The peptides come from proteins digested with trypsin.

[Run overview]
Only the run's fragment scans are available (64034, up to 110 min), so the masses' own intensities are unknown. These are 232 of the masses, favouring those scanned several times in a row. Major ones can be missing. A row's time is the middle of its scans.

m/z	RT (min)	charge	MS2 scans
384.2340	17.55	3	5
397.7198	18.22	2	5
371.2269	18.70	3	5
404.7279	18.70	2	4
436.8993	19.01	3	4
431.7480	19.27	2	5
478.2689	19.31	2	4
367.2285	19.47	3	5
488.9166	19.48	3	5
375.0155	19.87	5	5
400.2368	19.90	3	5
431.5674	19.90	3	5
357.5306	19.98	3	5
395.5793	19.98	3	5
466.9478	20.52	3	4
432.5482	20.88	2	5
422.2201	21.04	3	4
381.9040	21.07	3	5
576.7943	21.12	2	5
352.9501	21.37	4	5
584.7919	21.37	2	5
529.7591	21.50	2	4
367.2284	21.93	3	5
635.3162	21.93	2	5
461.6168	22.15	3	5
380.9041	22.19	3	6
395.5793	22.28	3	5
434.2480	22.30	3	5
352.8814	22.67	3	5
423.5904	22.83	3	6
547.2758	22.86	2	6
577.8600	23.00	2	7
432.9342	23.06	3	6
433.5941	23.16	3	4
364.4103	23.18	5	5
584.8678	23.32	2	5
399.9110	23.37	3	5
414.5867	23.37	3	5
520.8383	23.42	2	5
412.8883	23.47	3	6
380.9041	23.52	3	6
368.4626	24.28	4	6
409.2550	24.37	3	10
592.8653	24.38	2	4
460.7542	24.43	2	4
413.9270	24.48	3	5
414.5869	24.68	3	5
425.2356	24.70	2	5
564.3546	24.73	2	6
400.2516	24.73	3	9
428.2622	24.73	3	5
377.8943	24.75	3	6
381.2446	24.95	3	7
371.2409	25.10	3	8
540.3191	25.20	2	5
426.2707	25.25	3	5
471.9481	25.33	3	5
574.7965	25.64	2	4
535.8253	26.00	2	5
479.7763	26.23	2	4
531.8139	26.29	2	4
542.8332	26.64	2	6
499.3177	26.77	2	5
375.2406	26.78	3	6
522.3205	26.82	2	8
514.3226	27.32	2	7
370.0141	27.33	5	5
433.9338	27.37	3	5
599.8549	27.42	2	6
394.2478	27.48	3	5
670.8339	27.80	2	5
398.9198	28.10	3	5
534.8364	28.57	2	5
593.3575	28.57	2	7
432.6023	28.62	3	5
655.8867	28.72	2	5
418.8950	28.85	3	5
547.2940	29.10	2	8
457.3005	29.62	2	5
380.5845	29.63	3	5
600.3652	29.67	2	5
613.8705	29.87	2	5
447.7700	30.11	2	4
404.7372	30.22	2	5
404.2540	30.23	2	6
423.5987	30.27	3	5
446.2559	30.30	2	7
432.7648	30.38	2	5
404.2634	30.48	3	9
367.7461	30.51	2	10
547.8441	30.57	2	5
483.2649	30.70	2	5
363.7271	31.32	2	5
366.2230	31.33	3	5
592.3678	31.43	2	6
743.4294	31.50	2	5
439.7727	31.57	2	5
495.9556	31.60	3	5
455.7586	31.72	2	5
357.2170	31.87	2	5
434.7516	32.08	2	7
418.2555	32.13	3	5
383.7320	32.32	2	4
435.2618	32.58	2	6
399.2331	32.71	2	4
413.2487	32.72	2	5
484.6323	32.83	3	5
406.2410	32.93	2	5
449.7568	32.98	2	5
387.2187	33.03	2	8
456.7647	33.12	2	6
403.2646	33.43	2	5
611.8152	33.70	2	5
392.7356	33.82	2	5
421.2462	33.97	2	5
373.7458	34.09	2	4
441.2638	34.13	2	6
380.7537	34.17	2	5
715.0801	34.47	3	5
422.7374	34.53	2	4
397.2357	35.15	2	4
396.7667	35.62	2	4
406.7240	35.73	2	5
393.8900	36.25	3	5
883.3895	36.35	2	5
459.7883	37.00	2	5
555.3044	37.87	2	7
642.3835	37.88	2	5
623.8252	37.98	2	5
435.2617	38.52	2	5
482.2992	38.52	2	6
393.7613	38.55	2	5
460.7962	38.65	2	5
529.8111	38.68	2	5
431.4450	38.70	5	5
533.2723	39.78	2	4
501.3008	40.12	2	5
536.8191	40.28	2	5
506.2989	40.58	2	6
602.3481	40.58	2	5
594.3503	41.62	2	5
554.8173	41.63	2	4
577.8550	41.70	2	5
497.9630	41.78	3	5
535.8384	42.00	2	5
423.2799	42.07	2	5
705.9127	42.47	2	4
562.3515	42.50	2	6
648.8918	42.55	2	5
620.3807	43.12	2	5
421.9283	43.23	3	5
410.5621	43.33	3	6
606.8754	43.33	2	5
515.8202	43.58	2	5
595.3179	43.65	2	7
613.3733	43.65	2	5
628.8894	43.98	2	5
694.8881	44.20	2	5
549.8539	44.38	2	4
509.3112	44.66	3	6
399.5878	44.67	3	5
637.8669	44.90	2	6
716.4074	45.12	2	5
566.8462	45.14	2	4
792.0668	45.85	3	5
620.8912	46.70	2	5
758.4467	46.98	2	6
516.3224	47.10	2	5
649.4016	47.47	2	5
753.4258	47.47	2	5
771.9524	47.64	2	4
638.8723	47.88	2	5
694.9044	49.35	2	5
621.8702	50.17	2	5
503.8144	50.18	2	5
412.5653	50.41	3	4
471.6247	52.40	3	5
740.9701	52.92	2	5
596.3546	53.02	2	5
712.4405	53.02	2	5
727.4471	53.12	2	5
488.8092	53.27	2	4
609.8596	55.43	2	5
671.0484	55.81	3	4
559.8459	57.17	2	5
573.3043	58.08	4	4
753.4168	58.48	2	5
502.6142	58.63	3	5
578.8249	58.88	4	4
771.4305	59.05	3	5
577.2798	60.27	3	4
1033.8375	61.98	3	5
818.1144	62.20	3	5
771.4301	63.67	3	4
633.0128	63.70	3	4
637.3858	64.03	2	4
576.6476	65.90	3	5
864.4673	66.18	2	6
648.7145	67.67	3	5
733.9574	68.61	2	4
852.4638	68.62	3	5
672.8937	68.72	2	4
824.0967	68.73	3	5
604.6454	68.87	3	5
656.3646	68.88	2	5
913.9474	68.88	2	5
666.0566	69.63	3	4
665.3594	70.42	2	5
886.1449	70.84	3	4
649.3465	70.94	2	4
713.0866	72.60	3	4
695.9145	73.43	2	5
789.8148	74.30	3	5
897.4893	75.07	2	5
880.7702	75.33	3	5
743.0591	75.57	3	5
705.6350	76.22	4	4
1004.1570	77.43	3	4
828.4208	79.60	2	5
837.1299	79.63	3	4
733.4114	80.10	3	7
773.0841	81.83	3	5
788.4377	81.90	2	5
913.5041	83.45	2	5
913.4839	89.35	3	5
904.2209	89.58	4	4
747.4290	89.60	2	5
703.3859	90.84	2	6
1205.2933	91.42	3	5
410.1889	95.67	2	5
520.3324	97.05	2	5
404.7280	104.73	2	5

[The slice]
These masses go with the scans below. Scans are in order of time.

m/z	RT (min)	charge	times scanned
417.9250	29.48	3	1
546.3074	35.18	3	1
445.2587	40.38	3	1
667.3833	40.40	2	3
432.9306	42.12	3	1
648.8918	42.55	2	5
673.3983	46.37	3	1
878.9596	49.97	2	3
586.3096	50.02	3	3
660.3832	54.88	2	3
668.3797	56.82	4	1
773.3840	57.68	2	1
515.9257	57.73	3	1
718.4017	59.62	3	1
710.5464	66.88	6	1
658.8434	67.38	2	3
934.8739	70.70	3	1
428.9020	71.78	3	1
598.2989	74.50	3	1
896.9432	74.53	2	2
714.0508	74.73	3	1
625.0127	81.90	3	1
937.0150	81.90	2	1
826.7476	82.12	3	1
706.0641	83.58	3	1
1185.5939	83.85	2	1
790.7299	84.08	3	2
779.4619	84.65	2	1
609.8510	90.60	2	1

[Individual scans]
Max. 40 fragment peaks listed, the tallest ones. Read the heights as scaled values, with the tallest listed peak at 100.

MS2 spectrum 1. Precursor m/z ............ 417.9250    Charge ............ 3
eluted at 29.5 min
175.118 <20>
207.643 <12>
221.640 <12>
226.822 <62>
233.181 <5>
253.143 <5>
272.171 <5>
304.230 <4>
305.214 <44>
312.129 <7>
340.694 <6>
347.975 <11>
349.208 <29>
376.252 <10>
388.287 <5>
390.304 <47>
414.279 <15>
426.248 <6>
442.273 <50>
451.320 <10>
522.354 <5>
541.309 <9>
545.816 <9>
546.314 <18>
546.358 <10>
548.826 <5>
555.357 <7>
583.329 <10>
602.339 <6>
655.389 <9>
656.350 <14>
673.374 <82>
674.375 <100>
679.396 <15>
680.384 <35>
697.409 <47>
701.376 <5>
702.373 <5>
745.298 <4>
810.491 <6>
Interpreted peaks: 442.27: b(1), 697.41: y(6), 305.21: tag ion, 680.38: y(6)-NH3, 349.21: y(6)^2+, 175.12: y(1), 679.40: y(6)-H2O, 414.28: a(1), 221.64: b(1)^2+, 583.33: y(5)-NH3, 555.36: b(2), 340.69: y(6)-NH3^2+, 810.49: y(7), 426.25: internal-PTAR, 272.17: y(2)
Top hit: [TMTpro]-HIPTARPR
Match confidence: highly likely
Runners-up: none

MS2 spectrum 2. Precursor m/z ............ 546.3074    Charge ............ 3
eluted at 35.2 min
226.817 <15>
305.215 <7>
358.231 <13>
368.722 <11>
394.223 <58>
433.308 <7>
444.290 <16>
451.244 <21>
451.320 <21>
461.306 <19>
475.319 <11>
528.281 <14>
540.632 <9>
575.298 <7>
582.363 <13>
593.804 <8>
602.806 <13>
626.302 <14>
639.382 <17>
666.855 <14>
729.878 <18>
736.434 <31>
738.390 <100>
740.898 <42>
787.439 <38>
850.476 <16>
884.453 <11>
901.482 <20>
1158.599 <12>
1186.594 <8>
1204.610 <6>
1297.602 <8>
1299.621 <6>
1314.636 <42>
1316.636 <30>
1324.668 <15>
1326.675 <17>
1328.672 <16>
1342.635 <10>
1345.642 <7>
Interpreted peaks: 394.22: b(4)^2+, 787.44: b(4), 736.43: y(4), 451.32: y(1), 451.24: b(5)^2+, 901.48: b(5), 639.38: y(3), 850.48: y(5), 528.28: b(7)^2+, 582.36: y(2), 1158.60: y(8)-H2O, 884.45: b(5)-NH3, 368.72: y(4)^2+, 540.63: precursor-NH3^3+, 593.80: b(8)^2+, 1186.59: b(8), 433.31: y(1)-H2O, 305.22: tag ion
Top hit: [TMTpro]-RPNDNPGMK[TMTpro]
Match confidence: almost certain
Runners-up: none

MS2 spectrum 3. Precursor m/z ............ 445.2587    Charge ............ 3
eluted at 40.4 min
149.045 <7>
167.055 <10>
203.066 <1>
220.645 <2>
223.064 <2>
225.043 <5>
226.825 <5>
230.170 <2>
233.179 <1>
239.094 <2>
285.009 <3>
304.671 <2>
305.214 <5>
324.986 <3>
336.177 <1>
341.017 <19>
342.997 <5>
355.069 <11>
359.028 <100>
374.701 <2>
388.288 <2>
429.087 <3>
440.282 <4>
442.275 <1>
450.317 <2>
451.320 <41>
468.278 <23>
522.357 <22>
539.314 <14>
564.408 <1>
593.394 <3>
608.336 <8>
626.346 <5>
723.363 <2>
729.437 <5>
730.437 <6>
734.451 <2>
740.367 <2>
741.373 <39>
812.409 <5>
Interpreted peaks: 451.32: y(1), 741.37: b(4), 468.28: b(1), 522.36: y(2), 539.31: b(2), 608.34: b(3)-H2O, 626.35: b(3), 305.21: tag ion, 812.41: b(5), 440.28: a(1), 593.39: y(3), 723.36: b(4)-H2O, 203.07: internal-SD
Top hit: [TMTpro]-YASDAAK[TMTpro]
Match confidence: almost certain
Runners-up: none

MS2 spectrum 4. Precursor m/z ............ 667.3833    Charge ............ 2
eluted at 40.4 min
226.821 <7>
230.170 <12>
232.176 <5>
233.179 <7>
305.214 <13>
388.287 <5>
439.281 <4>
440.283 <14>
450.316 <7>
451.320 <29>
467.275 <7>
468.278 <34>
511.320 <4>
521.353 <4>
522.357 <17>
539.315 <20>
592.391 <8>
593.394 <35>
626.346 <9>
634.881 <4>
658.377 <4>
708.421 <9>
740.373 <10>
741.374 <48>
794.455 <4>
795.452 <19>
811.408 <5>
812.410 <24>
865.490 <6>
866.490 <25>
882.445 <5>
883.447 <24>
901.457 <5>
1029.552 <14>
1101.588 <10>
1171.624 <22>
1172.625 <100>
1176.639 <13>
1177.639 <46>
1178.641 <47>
The same neutral mass as scan 3, in a different charge state and at about the same time. Shared peaks include scan 3's b(1), b(2), b(3), b(4), b(5), y(1), y(2) and y(3).
Interpreted peaks: 741.37: b(4), 593.39: y(3), 468.28: b(1), 451.32: y(1), 866.49: y(6), 812.41: b(5), 883.45: b(6), 539.32: b(2), 795.45: y(5), 522.36: y(2), 440.28: a(1), 305.21: tag ion, 626.35: b(3), 708.42: y(4), 511.32: a(2), 658.38: precursor-H2O^2+
Top hit: [TMTpro]-YASDAAK[TMTpro]
Match confidence: almost certain
Runners-up: none

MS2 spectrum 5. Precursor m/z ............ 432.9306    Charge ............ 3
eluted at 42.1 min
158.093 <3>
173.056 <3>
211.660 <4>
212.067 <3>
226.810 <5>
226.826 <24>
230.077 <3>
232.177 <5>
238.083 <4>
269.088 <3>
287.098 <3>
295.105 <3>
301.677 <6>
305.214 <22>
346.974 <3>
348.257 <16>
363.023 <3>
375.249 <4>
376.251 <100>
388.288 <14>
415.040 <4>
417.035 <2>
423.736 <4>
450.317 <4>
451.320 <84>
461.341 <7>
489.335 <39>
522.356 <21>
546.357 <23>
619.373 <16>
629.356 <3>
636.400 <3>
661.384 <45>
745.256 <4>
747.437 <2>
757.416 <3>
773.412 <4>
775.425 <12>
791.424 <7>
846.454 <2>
Interpreted peaks: 376.25: b(1), 451.32: y(1), 661.38: b(4), 489.34: b(2), 546.36: b(3), 305.21: tag ion, 522.36: y(2), 348.26: a(1), 619.37: y(3)-NH3, 775.43: b(5), 791.42: y(5)-NH3, 461.34: a(2), 173.06: internal-GD, 757.42: b(5)-H2O, 636.40: y(3), 230.08: internal-DN, 287.10: internal-GDN
Top hit: [TMTpro]-AIGDNAK[TMTpro]
Match confidence: almost certain
Runners-up: none

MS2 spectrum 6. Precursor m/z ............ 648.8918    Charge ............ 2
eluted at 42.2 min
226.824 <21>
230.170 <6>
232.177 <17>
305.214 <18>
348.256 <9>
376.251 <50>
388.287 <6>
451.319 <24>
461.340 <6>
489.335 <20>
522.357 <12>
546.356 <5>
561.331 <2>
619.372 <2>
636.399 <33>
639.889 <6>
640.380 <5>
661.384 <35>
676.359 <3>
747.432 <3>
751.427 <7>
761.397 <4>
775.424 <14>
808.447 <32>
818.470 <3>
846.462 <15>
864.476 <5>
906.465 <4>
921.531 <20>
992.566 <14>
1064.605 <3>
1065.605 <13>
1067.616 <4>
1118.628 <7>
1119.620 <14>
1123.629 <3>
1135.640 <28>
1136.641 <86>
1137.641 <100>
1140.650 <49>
Same neutral mass as scan 5, in a different charge state and at about the same time. The peaks in common include that scan's b(1), b(2), b(3), b(4), b(5), y(1), y(2) and y(3).
Interpreted peaks: 376.25: b(1), 661.38: b(4), 636.40: y(3), 808.45: y(5), 451.32: y(1), 489.34: b(2), 921.53: y(6), 305.21: tag ion, 846.46: b(6), 775.42: b(5), 522.36: y(2), 348.26: a(1), 751.43: y(4), 639.89: precursor-H2O^2+, 461.34: a(2), 640.38: precursor-NH3^2+, 546.36: b(3), 747.43: a(5), 818.47: a(6), 619.37: y(3)-NH3
Top hit: [TMTpro]-AIGDNAK[TMTpro]
Match confidence: almost certain
Runners-up: none

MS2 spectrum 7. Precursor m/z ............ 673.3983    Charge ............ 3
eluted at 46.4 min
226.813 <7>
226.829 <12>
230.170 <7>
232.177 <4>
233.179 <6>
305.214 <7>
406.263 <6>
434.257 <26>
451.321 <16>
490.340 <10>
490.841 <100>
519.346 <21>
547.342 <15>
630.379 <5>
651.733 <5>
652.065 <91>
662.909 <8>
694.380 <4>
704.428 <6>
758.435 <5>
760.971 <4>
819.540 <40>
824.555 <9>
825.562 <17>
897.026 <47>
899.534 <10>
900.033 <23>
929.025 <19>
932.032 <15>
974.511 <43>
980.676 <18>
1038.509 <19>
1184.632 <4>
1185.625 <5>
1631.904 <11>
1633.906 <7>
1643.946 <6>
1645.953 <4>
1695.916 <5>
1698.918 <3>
Interpreted peaks: 490.84: y(3)^2+, 652.07: precursor-CH4SO^3+, 974.51: b(7)-CH4SO, 434.26: b(1), 519.35: a(2), 1038.51: b(7), 980.68: y(3), 451.32: y(1), 547.34: b(2), 662.91: y(7)^2+, 305.21: tag ion, 406.26: a(1), 758.44: b(5)-CH4SO, 630.38: b(3)-CH4SO, 694.38: b(3)
Top hit: [TMTpro]-EIM[Oxidation]GATDPK[TMTpro]K[TMTpro]
Match confidence: almost certain
Runners-up: none

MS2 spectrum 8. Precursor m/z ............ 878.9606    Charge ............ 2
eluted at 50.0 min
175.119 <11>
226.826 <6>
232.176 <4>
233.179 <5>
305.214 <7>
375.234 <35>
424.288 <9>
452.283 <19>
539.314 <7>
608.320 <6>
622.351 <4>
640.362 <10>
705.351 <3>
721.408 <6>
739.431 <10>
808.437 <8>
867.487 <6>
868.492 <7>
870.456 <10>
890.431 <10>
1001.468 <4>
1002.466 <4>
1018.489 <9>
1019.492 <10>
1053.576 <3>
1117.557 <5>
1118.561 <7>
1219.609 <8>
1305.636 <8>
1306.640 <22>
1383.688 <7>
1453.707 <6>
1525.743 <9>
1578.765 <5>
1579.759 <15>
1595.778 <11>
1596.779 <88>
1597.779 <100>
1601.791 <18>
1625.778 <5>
Interpreted peaks: 375.23: y(3), 452.28: b(1), 175.12: y(1), 640.36: b(3), 739.43: b(4), 890.43: y(10), 1019.49: y(11) M+1, 1018.49: y(11), 424.29: a(1), 1305.64: y(14), 539.31: b(2), 868.49: b(5) M+1, 305.21: tag ion, 867.49: b(5), 1117.56: y(12), 1002.47: y(11)-NH3 M+1, 1001.47: y(11)-NH3, 622.35: b(3)-H2O, 705.35: y(7)
Top hit: [TMTpro]-FSTVQGGAGSADTVR
Match confidence: almost certain
Runners-up: none

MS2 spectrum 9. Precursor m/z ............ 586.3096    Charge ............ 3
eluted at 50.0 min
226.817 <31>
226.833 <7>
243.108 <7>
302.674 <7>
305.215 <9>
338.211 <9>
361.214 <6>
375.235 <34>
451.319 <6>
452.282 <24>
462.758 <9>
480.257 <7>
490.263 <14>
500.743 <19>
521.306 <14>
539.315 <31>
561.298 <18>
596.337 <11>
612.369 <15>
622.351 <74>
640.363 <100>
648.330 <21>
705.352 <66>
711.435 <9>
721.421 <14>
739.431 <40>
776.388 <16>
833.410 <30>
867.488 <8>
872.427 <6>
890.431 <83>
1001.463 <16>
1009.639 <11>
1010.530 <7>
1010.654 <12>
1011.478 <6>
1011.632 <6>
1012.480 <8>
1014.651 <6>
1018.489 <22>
Same neutral mass as scan 8, in a different charge state and at about the same time. Shared peaks include that scan's b(2), b(3), b(4), b(5), y(3), y(7), y(10) and y(11).
Interpreted peaks: 640.36: b(3), 890.43: y(10), 622.35: b(3)-H2O, 705.35: y(7), 739.43: b(4), 375.24: y(3), 539.32: b(2), 833.41: y(9), 452.28: b(1), 1018.49: y(11), 648.33: y(6), 500.74: y(11)-H2O^2+, 561.30: y(5), 776.39: y(8), 1001.46: y(11)-NH3, 612.37: a(3), 721.42: b(4)-H2O, 521.31: b(2)-H2O, 490.26: y(4), 711.44: a(4), 305.22: tag ion, 867.49: b(5), 243.11: internal-QGG, 872.43: y(10)-H2O
Top hit: [TMTpro]-FSTVQGGAGSADTVR
Match confidence: almost certain
Runners-up: none

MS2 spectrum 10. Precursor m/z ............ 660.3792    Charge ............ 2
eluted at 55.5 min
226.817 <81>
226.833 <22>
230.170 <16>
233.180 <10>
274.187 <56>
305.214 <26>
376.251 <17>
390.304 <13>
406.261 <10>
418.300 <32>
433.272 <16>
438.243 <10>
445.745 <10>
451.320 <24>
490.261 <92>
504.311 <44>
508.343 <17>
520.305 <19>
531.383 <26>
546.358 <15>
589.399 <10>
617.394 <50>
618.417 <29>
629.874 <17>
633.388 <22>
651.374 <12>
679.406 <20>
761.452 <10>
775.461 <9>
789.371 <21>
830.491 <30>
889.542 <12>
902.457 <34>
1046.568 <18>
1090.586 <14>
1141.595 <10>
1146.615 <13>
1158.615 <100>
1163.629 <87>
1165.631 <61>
Interpreted peaks: 490.26: y(4), 274.19: y(2), 902.46: y(8), 418.30: b(1), 830.49: b(5), 618.42: b(3), 531.38: b(2), 305.21: tag ion, 789.37: y(7), 1046.57: b(7), 390.30: a(1), 651.37: precursor-H2O^2+
Top hit: [TMTpro]-LISPDSEVR
Match confidence: about even
Runners-up: none

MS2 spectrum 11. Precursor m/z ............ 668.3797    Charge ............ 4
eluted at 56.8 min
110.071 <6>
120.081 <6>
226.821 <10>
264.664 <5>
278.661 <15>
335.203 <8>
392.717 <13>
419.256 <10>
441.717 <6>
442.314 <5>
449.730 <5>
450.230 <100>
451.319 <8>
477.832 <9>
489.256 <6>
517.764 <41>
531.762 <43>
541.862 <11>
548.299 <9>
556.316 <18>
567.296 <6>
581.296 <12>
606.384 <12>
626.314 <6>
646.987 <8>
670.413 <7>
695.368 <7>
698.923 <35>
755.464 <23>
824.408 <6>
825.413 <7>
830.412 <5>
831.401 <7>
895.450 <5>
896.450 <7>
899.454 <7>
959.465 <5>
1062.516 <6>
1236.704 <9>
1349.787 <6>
Interpreted peaks: 450.23: b(5)^2+, 531.76: b(6)^2+, 698.92: y(7)^2+, 755.46: y(8)^2+, 556.32: b(2), 278.66: b(2)^2+, 392.72: b(4)^2+, 581.30: b(7)^2+, 606.38: y(5)^2+, 541.86: y(4)^2+, 419.26: b(1), 477.83: y(3)^2+, 335.20: b(3)^2+, 451.32: y(1), 670.41: y(6)^2+, 899.45: b(5), 1062.52: b(6), 441.72: b(5)-NH3^2+, 110.07: Imm-H, 442.31: y(2)^2+
Top hit: [TMTpro]-NHLDDYVIGQEQAK[TMTpro]K[TMTpro]
Match confidence: almost certain
Runners-up: none
Probable second peptide in the scan: [TMTpro]-ENFEAM[Oxidation]QGFHAGWR, charge 3, m/z 667.32; its peaks: 489.26: y(4), 548.30: b(2), 626.31: y(5), 695.37: b(3), 824.41: b(4), 895.45: b(5)

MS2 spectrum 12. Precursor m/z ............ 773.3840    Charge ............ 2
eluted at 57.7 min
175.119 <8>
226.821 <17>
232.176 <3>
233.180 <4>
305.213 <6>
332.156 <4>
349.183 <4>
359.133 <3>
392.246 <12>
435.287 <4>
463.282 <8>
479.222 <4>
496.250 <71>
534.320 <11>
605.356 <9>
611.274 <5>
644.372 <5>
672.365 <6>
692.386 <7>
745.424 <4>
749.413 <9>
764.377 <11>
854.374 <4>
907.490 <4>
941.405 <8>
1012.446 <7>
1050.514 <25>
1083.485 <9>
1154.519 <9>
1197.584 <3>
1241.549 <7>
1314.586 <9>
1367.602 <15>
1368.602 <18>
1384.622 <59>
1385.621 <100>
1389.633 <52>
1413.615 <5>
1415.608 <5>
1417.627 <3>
Interpreted peaks: 496.25: y(4), 1050.51: b(8), 392.25: b(1), 534.32: b(3), 764.38: precursor-H2O^2+, 1154.52: y(11), 605.36: b(4), 749.41: b(6), 1083.49: y(10), 175.12: y(1), 941.41: y(8), 463.28: b(2), 1012.45: y(9), 692.39: b(5), 305.21: tag ion, 611.27: y(5), 854.37: y(7), 479.22: y(4)-NH3, 349.18: y(3), 332.16: y(3)-NH3, 435.29: a(2), 359.13: internal-GWD, 1197.58: b(9)
Top hit: [TMTpro]-SAAASGWDFSSR
Match confidence: almost certain
Runners-up: none

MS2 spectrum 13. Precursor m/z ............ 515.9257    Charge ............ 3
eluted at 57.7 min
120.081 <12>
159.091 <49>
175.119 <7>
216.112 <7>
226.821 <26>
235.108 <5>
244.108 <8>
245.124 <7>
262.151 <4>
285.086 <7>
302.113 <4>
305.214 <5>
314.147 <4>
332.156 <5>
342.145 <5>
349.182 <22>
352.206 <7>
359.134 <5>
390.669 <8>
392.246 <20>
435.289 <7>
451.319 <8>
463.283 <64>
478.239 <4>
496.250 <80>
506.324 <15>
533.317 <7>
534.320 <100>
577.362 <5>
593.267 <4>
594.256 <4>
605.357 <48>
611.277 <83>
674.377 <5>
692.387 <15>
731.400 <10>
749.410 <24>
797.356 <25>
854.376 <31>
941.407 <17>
Same neutral mass as scan 12, in a different charge state and at about the same time. Recurring here: scan 12's b(5), b(6), y(1), y(3), y(4), y(5), y(7) and y(8).
Interpreted peaks: 534.32: b(3), 611.28: y(5), 496.25: y(4), 463.28: b(2), 159.09: Imm-W, 605.36: b(4), 854.38: y(7), 797.36: y(6), 749.41: b(6), 349.18: y(3), 392.25: b(1), 941.41: y(8), 506.32: a(3), 692.39: b(5), 120.08: Imm-F, 731.40: b(6)-H2O, 244.11: internal-GW, 390.67: y(6)-NH3^2+, 216.11: internal-GW-CO, 175.12: y(1), 245.12: y(2)-NH3, 435.29: a(2), 332.16: y(3)-NH3, 305.21: tag ion, 577.36: a(4), 674.38: b(5)-H2O, 359.13: internal-GWD, 235.11: internal-FS, 478.24: y(4)-H2O, 302.11: internal-WD, 262.15: y(2), 593.27: y(5)-H2O, 594.26: y(5)-NH3
Top hit: [TMTpro]-SAAASGWDFSSR
Match confidence: almost certain
Runners-up: none

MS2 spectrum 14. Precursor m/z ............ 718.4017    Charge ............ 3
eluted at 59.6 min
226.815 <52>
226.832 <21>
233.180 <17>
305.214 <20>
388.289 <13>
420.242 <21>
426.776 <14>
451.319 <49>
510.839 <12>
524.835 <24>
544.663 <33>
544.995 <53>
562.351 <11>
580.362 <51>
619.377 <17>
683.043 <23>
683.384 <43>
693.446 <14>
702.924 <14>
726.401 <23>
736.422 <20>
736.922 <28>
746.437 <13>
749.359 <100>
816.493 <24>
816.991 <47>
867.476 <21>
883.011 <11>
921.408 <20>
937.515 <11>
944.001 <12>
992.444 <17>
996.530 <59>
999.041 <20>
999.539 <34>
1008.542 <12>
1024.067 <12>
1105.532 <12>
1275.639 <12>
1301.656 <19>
Interpreted peaks: 749.36: y(6), 524.84: b(4)^2+, 867.48: y(13)^2+, 420.24: b(1), 921.41: y(8), 305.21: tag ion, 1301.66: y(12), 992.44: y(9), 702.92: b(8)^2+, 426.78: b(2)^2+, 746.44: b(9)^2+, 1105.53: y(10)
Top hit: [TMTpro]-DK[TMTpro]PVLAGN[Deamidated]SIMQDR
Match confidence: almost certain
Runners-up: none

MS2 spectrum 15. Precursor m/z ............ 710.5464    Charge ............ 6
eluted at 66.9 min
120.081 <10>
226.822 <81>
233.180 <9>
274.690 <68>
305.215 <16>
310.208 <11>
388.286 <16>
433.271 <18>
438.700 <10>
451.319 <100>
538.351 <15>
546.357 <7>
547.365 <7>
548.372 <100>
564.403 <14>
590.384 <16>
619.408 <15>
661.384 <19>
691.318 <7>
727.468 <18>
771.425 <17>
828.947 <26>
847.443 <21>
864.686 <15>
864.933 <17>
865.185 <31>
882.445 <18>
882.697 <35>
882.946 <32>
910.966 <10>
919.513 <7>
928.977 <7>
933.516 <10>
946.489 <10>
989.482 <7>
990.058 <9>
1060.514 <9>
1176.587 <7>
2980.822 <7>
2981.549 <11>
Interpreted peaks: 451.32: y(1), 548.37: y(2), 274.69: y(2)^2+, 847.44: b(5), 661.38: b(3), 433.27: b(1), 771.43: b(8)^2+, 305.22: tag ion, 619.41: y(3), 310.21: y(3)^2+, 933.52: b(11)^2+, 120.08: Imm-F, 990.06: b(12)^2+, 546.36: b(2)
Top hit: [TMTpro]-QIDGEFK[TMTpro]DNPLLHAGHNEPDYRDNAAIAPK[TMTpro]
Match confidence: highly likely
Runners-up: none

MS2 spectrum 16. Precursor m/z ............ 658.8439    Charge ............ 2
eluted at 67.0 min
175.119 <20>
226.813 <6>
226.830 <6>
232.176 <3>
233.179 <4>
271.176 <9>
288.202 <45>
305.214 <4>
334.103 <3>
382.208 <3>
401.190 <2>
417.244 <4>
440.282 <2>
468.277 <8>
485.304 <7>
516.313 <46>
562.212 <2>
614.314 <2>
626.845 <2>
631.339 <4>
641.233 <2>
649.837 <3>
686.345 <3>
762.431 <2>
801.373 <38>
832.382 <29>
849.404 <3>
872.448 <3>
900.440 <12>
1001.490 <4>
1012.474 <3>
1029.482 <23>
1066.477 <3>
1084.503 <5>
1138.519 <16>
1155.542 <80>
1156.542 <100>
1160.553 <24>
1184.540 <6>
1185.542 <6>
Interpreted peaks: 516.31: y(4), 288.20: y(2), 801.37: b(3), 832.38: y(6)-NH3, 1029.48: b(5), 175.12: y(1), 900.44: b(4), 271.18: y(2)-NH3, 468.28: b(1), 631.34: y(5), 305.21: tag ion, 1001.49: a(5), 417.24: y(3), 849.40: y(6), 686.35: b(2), 872.45: a(4), 649.84: precursor-H2O^2+, 334.10: internal-W[Dioxidation]D, 440.28: a(1), 614.31: y(5)-NH3, 562.21: internal-W[Dioxidation]DVE
Top hit: [TMTpro]-YW[Dioxidation]DVELR
Match confidence: highly likely
Runners-up: none

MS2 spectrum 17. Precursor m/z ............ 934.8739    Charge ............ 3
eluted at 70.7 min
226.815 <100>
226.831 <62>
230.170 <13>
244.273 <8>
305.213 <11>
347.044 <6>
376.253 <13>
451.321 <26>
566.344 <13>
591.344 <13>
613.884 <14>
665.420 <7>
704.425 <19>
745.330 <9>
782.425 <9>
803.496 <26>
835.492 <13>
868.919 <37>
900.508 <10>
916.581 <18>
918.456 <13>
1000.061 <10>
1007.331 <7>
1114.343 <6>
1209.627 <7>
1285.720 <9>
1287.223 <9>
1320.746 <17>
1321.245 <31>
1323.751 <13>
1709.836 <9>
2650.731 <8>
Interpreted peaks: nothing assigned
Top hit: no confident match

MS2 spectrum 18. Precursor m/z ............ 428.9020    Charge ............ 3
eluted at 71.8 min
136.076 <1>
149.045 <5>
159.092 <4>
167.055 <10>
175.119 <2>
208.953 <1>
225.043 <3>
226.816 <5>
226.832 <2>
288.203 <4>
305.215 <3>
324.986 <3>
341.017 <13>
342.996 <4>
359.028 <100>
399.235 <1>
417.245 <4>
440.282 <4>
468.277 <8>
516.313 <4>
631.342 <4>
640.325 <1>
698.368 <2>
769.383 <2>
Relative to scan 16, the neutral mass is about 31.99 Da lighter. The peaks in common include that scan's b(1), y(1), y(2), y(3), y(4) and y(5). Shifted by that mass: scan 16's b(3) to 769.38.
Interpreted peaks: 468.28: b(1), 159.09: Imm-W, 288.20: y(2), 631.34: y(5), 417.25: y(3), 440.28: a(1), 516.31: y(4), 305.22: tag ion, 769.38: b(3), 175.12: y(1), 136.08: Imm-Y, 399.24: y(3)-H2O
Top hit: [TMTpro]-YWDVELR
Match confidence: almost certain
Runners-up: none

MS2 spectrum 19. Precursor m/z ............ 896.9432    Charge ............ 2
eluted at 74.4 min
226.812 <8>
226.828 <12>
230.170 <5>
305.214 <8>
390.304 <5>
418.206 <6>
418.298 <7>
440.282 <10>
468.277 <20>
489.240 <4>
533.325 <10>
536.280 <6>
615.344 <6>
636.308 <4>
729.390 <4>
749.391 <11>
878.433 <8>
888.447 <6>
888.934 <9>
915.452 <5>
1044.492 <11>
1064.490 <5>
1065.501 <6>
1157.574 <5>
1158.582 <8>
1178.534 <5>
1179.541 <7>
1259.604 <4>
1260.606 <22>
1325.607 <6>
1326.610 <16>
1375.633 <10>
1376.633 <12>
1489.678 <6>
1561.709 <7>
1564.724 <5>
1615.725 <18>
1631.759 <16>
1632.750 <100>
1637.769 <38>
Interpreted peaks: 468.28: b(1), 1044.49: b(6), 749.39: y(6), 440.28: a(1), 305.21: tag ion, 878.43: y(7), 1179.54: y(10) M+1, 1325.61: y(11), 418.21: y(3), 615.34: b(2), 1065.50: y(9) M+1, 915.45: b(5), 1064.49: y(9), 1178.53: y(10), 1157.57: b(7), 729.39: b(3), 636.31: y(5), 489.24: y(4)
Top hit: [TMTpro]-YFNGEELFANER
Match confidence: almost certain
Runners-up: none

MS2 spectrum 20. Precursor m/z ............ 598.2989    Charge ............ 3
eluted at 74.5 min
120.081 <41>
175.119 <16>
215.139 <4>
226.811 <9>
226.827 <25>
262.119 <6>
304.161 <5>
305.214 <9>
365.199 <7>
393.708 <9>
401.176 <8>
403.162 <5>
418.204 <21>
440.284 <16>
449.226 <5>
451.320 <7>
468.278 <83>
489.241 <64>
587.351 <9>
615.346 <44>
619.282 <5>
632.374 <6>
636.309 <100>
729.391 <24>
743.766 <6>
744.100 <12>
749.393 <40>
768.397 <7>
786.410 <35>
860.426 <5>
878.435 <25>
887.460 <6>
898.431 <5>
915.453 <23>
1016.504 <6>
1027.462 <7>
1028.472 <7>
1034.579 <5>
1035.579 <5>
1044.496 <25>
Same neutral mass as scan 19, in a different charge state and at about the same time. The peaks in common include that scan's b(3), b(5), b(6), y(3), y(4), y(5), y(6) and y(7).
Interpreted peaks: 636.31: y(5), 468.28: b(1), 489.24: y(4), 615.35: b(2), 120.08: Imm-F, 749.39: y(6), 786.41: b(4), 1044.50: b(6), 878.44: y(7), 729.39: b(3), 915.45: b(5), 418.20: y(3), 440.28: a(1), 175.12: y(1), 305.21: tag ion, 587.35: a(2), 401.18: y(3)-NH3, 768.40: b(4)-H2O, 1028.47: b(6)-NH3 M+1, 1027.46: b(6)-NH3, 1016.50: a(6), 887.46: a(5), 262.12: internal-FN, 860.43: y(7)-H2O, 304.16: y(2), 619.28: y(5)-NH3, 898.43: b(5)-NH3
Top hit: [TMTpro]-YFNGEELFANER
Match confidence: almost certain
Runners-up: none

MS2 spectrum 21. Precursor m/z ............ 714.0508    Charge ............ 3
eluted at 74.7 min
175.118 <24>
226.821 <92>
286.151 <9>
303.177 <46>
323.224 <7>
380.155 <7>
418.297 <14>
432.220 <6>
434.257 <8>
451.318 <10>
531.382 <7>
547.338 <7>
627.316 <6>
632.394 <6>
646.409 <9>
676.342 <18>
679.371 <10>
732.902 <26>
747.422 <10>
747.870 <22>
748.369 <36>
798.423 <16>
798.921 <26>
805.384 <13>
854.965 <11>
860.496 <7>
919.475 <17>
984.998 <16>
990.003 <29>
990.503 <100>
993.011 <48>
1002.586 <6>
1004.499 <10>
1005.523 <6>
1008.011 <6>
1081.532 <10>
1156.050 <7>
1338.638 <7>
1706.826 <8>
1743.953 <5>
Interpreted peaks: 303.18: y(2), 748.37: y(11)^2+ M+1, 798.92: b(10)^2+ M+1, 732.90: b(9)^2+, 175.12: y(1), 747.87: y(11)^2+, 676.34: y(5), 798.42: b(10)^2+, 418.30: b(1), 805.38: y(6), 854.97: b(11)^2+, 1081.53: y(8), 286.15: y(2)-NH3, 646.41: b(3), 531.38: b(2), 1338.64: y(10), 432.22: y(3)
Top hit: [TMTpro]-LIDREQYLEMLEQR
Match confidence: almost certain
Runners-up: none

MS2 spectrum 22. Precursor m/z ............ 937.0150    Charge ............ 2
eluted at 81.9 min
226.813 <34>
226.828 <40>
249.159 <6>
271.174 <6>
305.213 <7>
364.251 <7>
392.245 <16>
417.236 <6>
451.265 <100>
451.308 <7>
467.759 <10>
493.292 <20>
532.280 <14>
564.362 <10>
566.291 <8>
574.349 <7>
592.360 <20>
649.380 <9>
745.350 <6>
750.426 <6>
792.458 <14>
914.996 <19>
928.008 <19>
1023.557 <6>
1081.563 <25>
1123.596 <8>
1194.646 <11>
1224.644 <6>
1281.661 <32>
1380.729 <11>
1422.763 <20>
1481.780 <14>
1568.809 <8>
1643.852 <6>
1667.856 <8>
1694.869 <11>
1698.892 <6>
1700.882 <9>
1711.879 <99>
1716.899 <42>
Interpreted peaks: 451.27: y(3), 1281.66: y(11), 1081.56: b(8), 1422.76: b(11), 493.29: b(2), 592.36: b(3), 928.01: precursor-H2O^2+, 392.25: b(1), 1481.78: y(13), 792.46: y(6), 1194.65: b(9), 1380.73: y(12), 564.36: a(3), 649.38: b(4), 1123.60: y(9), 566.29: y(4), 305.21: tag ion, 574.35: b(3)-H2O, 364.25: a(1), 1698.89: b(13), 271.17: y(2)-NH3, 750.43: b(5), 1224.64: y(10)
Top hit: [TMTpro]-STVGTTTEIIDYLR
Match confidence: almost certain
Runners-up: none

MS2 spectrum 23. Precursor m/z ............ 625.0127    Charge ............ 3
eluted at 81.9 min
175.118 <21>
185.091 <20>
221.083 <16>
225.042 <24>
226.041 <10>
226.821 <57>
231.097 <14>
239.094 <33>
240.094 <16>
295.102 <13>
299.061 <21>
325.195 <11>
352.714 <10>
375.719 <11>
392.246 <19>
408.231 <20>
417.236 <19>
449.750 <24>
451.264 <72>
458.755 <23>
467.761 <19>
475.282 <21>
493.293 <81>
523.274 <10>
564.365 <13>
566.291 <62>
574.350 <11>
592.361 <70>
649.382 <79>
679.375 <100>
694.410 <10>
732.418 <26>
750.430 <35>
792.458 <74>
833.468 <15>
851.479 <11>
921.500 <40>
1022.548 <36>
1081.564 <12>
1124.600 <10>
Same neutral mass as scan 22, at another charge and at about the same time. The peaks in common include scan 22's b(2), b(3), b(4), b(5), b(8), y(3), y(4) and y(6).
Interpreted peaks: 679.38: y(5), 493.29: b(2), 649.38: b(4), 792.46: y(6), 451.26: y(3), 592.36: b(3), 566.29: y(4), 921.50: y(7), 1022.55: y(8), 750.43: b(5), 732.42: b(5)-H2O, 475.28: b(2)-H2O, 175.12: y(1), 392.25: b(1), 833.47: b(6)-H2O, 231.10: internal-TE, 564.37: a(3), 1081.56: b(8), 574.35: b(3)-H2O, 851.48: b(6)
Top hit: [TMTpro]-STVGTTTEIIDYLR
Match confidence: almost certain
Runners-up: none

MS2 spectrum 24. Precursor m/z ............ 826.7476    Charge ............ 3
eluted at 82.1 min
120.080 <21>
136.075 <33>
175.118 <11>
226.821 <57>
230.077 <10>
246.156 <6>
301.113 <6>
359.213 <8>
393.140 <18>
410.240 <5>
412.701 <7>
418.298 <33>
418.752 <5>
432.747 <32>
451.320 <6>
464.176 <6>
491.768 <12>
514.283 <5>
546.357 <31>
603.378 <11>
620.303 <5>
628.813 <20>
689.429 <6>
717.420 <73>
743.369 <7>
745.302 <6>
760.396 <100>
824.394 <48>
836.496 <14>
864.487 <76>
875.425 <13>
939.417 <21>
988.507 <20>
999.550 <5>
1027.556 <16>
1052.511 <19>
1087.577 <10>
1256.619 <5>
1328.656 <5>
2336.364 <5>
Interpreted peaks: 760.40: y(6)-CH4SO, 864.49: b(5), 717.42: b(4), 824.39: y(6), 418.30: b(1), 136.08: Imm-Y, 546.36: b(2), 120.08: Imm-F, 939.42: y(7), 988.51: y(8)-CH4SO, 1052.51: y(8), 393.14: internal-YND, 1027.56: b(6), 836.50: a(5), 875.43: y(7)-CH4SO, 603.38: b(3), 175.12: y(1), 230.08: internal-ND, 1087.58: y(9)-CH4SO, 412.70: y(6)^2+, 301.11: internal-NDA, 689.43: a(4), 464.18: internal-YNDA, 999.55: a(6), 1256.62: b(8)
Top hit: [TMTpro]-LQGNFYNDAVIDPYM[Oxidation]LER
Match confidence: almost certain
Runners-up: none

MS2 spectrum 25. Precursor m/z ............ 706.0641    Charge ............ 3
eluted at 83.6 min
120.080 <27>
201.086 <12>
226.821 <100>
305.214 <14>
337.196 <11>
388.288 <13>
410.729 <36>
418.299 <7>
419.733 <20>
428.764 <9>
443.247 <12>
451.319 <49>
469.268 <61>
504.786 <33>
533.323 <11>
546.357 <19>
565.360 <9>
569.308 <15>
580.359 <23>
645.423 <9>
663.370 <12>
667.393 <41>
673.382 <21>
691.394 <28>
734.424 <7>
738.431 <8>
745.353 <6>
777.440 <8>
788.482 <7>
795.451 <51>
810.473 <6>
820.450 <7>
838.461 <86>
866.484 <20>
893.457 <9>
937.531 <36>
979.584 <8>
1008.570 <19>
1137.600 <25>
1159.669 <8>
Interpreted peaks: 838.46: b(5), 795.45: y(5), 451.32: y(1), 667.39: y(3), 937.53: b(6), 691.39: b(4), 120.08: Imm-F, 1137.60: b(8), 580.36: y(2), 673.38: b(4)-H2O, 866.48: y(6), 1008.57: b(7), 305.21: tag ion, 201.09: internal-AE, 533.32: b(2), 738.43: y(4), 777.44: y(5)-H2O, 979.58: y(7), 820.45: b(5)-H2O
Top hit: [TMTpro]-VEGTFVAELAGASEK[TMTpro]
Match confidence: almost certain
Runners-up: none

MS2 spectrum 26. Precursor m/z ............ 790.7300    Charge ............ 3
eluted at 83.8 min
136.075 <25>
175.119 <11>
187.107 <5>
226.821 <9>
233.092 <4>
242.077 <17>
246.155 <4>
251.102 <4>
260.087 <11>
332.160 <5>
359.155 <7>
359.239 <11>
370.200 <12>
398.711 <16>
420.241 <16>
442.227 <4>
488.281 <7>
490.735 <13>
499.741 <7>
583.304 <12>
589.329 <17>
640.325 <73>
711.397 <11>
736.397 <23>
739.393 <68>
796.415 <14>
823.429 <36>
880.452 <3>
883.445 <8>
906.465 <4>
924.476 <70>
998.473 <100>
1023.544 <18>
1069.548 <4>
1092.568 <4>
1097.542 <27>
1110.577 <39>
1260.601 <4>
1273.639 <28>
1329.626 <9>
Interpreted peaks: 998.47: b(7), 640.33: b(3), 924.48: y(8), 739.39: b(4), 1110.58: y(10), 823.43: y(7), 1273.64: y(11), 1097.54: b(8), 136.08: Imm-Y, 736.40: y(6), 1023.54: y(9), 242.08: internal-GSD-H2O, 589.33: y(5), 420.24: b(1), 796.42: b(5), 583.30: b(2), 175.12: y(1), 260.09: internal-GSD, 711.40: a(4), 359.24: y(3), 1329.63: b(10)-H2O, 883.45: b(6), 488.28: y(4), 359.16: internal-VGSD, 187.11: internal-SV, 246.16: y(2), 251.10: internal-YS, 1092.57: y(10)-H2O, 1260.60: b(9), 906.47: y(8)-H2O, 233.09: internal-YS-H2O, 1069.55: a(8)
Top hit: [TMTpro]-DYGVGSDVYSVTSFTELAR
Match confidence: almost certain
Runners-up: none

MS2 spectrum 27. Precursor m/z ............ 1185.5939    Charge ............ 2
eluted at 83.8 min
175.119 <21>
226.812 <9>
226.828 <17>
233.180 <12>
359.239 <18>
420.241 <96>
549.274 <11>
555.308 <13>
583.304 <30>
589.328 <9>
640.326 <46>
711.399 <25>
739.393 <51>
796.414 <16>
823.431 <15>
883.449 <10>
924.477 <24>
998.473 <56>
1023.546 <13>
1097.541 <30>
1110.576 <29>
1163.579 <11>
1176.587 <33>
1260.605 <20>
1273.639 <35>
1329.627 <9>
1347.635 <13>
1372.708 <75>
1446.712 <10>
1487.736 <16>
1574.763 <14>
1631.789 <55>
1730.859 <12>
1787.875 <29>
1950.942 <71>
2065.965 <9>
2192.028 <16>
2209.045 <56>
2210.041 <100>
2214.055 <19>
The same neutral mass as scan 26, in a different charge state and at about the same time. Recurring here: scan 26's y(1), y(3), y(5), y(7), y(8), y(9), y(10) and y(11).
Interpreted peaks: 420.24: b(1), 1372.71: y(12), 1950.94: y(18), 998.47: b(7), 1631.79: y(15), 739.39: b(4), 640.33: b(3), 1273.64: y(11), 1176.59: precursor-H2O^2+, 583.30: b(2), 1097.54: b(8), 1787.88: y(17), 1110.58: y(10), 711.40: a(4), 924.48: y(8), 175.12: y(1), 1260.61: b(9), 359.24: y(3), 796.41: b(5), 1487.74: y(13), 823.43: y(7), 1574.76: y(14), 1347.64: b(10), 1023.55: y(9), 555.31: a(2), 1730.86: y(16), 1446.71: b(11), 883.45: b(6), 1329.63: b(10)-H2O, 589.33: y(5)
Top hit: [TMTpro]-DYGVGSDVYSVTSFTELAR
Match confidence: almost certain
Runners-up: none

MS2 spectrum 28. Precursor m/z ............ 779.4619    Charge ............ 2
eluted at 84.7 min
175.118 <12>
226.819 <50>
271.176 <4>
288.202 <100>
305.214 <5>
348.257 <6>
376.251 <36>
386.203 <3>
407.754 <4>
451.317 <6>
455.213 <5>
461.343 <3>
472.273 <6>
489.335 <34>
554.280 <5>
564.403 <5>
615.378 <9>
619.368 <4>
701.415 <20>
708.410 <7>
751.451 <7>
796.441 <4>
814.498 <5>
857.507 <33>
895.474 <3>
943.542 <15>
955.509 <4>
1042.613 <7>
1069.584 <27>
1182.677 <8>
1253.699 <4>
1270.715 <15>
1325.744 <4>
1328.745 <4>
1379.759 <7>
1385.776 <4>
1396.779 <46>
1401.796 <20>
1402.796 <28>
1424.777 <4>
Interpreted peaks: 288.20: y(2), 376.25: b(1), 489.34: b(2), 857.51: y(7), 1069.58: y(9), 701.42: b(4), 943.54: b(6), 1270.72: b(9), 175.12: y(1), 615.38: y(5), 1182.68: y(10), 1042.61: b(7), 348.26: a(1), 554.28: internal-PDIEV, 455.21: internal-PDIE, 305.21: tag ion, 814.50: b(5), 955.51: y(8)-NH3, 271.18: y(2)-NH3, 461.34: a(2), 386.20: y(3)-NH3
Top hit: [TMTpro]-ALPDIEVIDLR
Match confidence: almost certain
Runners-up: none

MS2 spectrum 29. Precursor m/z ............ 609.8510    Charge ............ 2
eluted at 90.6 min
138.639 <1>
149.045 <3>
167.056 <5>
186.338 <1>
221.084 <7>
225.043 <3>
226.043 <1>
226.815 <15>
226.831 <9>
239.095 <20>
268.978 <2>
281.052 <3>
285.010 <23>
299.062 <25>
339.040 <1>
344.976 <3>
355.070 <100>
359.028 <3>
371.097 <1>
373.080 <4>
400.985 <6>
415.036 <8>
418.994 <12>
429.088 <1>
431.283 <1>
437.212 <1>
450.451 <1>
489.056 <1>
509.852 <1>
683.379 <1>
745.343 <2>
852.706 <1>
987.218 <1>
Interpreted peaks: nothing assigned
Top hit: unknown

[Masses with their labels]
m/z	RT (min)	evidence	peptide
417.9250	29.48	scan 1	[TMTpro]-HIPTARPR
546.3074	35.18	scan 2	[TMTpro]-RPNDNPGMK[TMTpro]
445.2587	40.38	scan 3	[TMTpro]-YASDAAK[TMTpro]
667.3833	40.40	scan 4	[TMTpro]-YASDAAK[TMTpro]
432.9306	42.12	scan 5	[TMTpro]-AIGDNAK[TMTpro]
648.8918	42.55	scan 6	[TMTpro]-AIGDNAK[TMTpro]
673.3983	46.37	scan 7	[TMTpro]-EIM[Oxidation]GATDPK[TMTpro]K[TMTpro]
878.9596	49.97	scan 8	[TMTpro]-FSTVQGGAGSADTVR
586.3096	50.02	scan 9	[TMTpro]-FSTVQGGAGSADTVR
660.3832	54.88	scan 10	[TMTpro]-LISPDSEVR (uncertain)
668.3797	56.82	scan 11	[TMTpro]-NHLDDYVIGQEQAK[TMTpro]K[TMTpro]
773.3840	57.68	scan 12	[TMTpro]-SAAASGWDFSSR
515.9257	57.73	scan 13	[TMTpro]-SAAASGWDFSSR
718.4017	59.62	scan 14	[TMTpro]-DK[TMTpro]PVLAGN[Deamidated]SIMQDR
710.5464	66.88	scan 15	[TMTpro]-QIDGEFK[TMTpro]DNPLLHAGHNEPDYRDNAAIAPK[TMTpro]
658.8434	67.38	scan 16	[TMTpro]-YW[Dioxidation]DVELR
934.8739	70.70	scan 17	unknown
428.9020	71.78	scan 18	[TMTpro]-YWDVELR
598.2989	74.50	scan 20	[TMTpro]-YFNGEELFANER
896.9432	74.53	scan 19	[TMTpro]-YFNGEELFANER
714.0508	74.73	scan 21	[TMTpro]-LIDREQYLEMLEQR
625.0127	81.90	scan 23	[TMTpro]-STVGTTTEIIDYLR
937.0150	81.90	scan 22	[TMTpro]-STVGTTTEIIDYLR
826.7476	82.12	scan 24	[TMTpro]-LQGNFYNDAVIDPYM[Oxidation]LER
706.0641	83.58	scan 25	[TMTpro]-VEGTFVAELAGASEK[TMTpro]
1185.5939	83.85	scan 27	[TMTpro]-DYGVGSDVYSVTSFTELAR
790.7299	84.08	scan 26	[TMTpro]-DYGVGSDVYSVTSFTELAR
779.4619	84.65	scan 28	[TMTpro]-ALPDIEVIDLR
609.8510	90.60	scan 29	unknown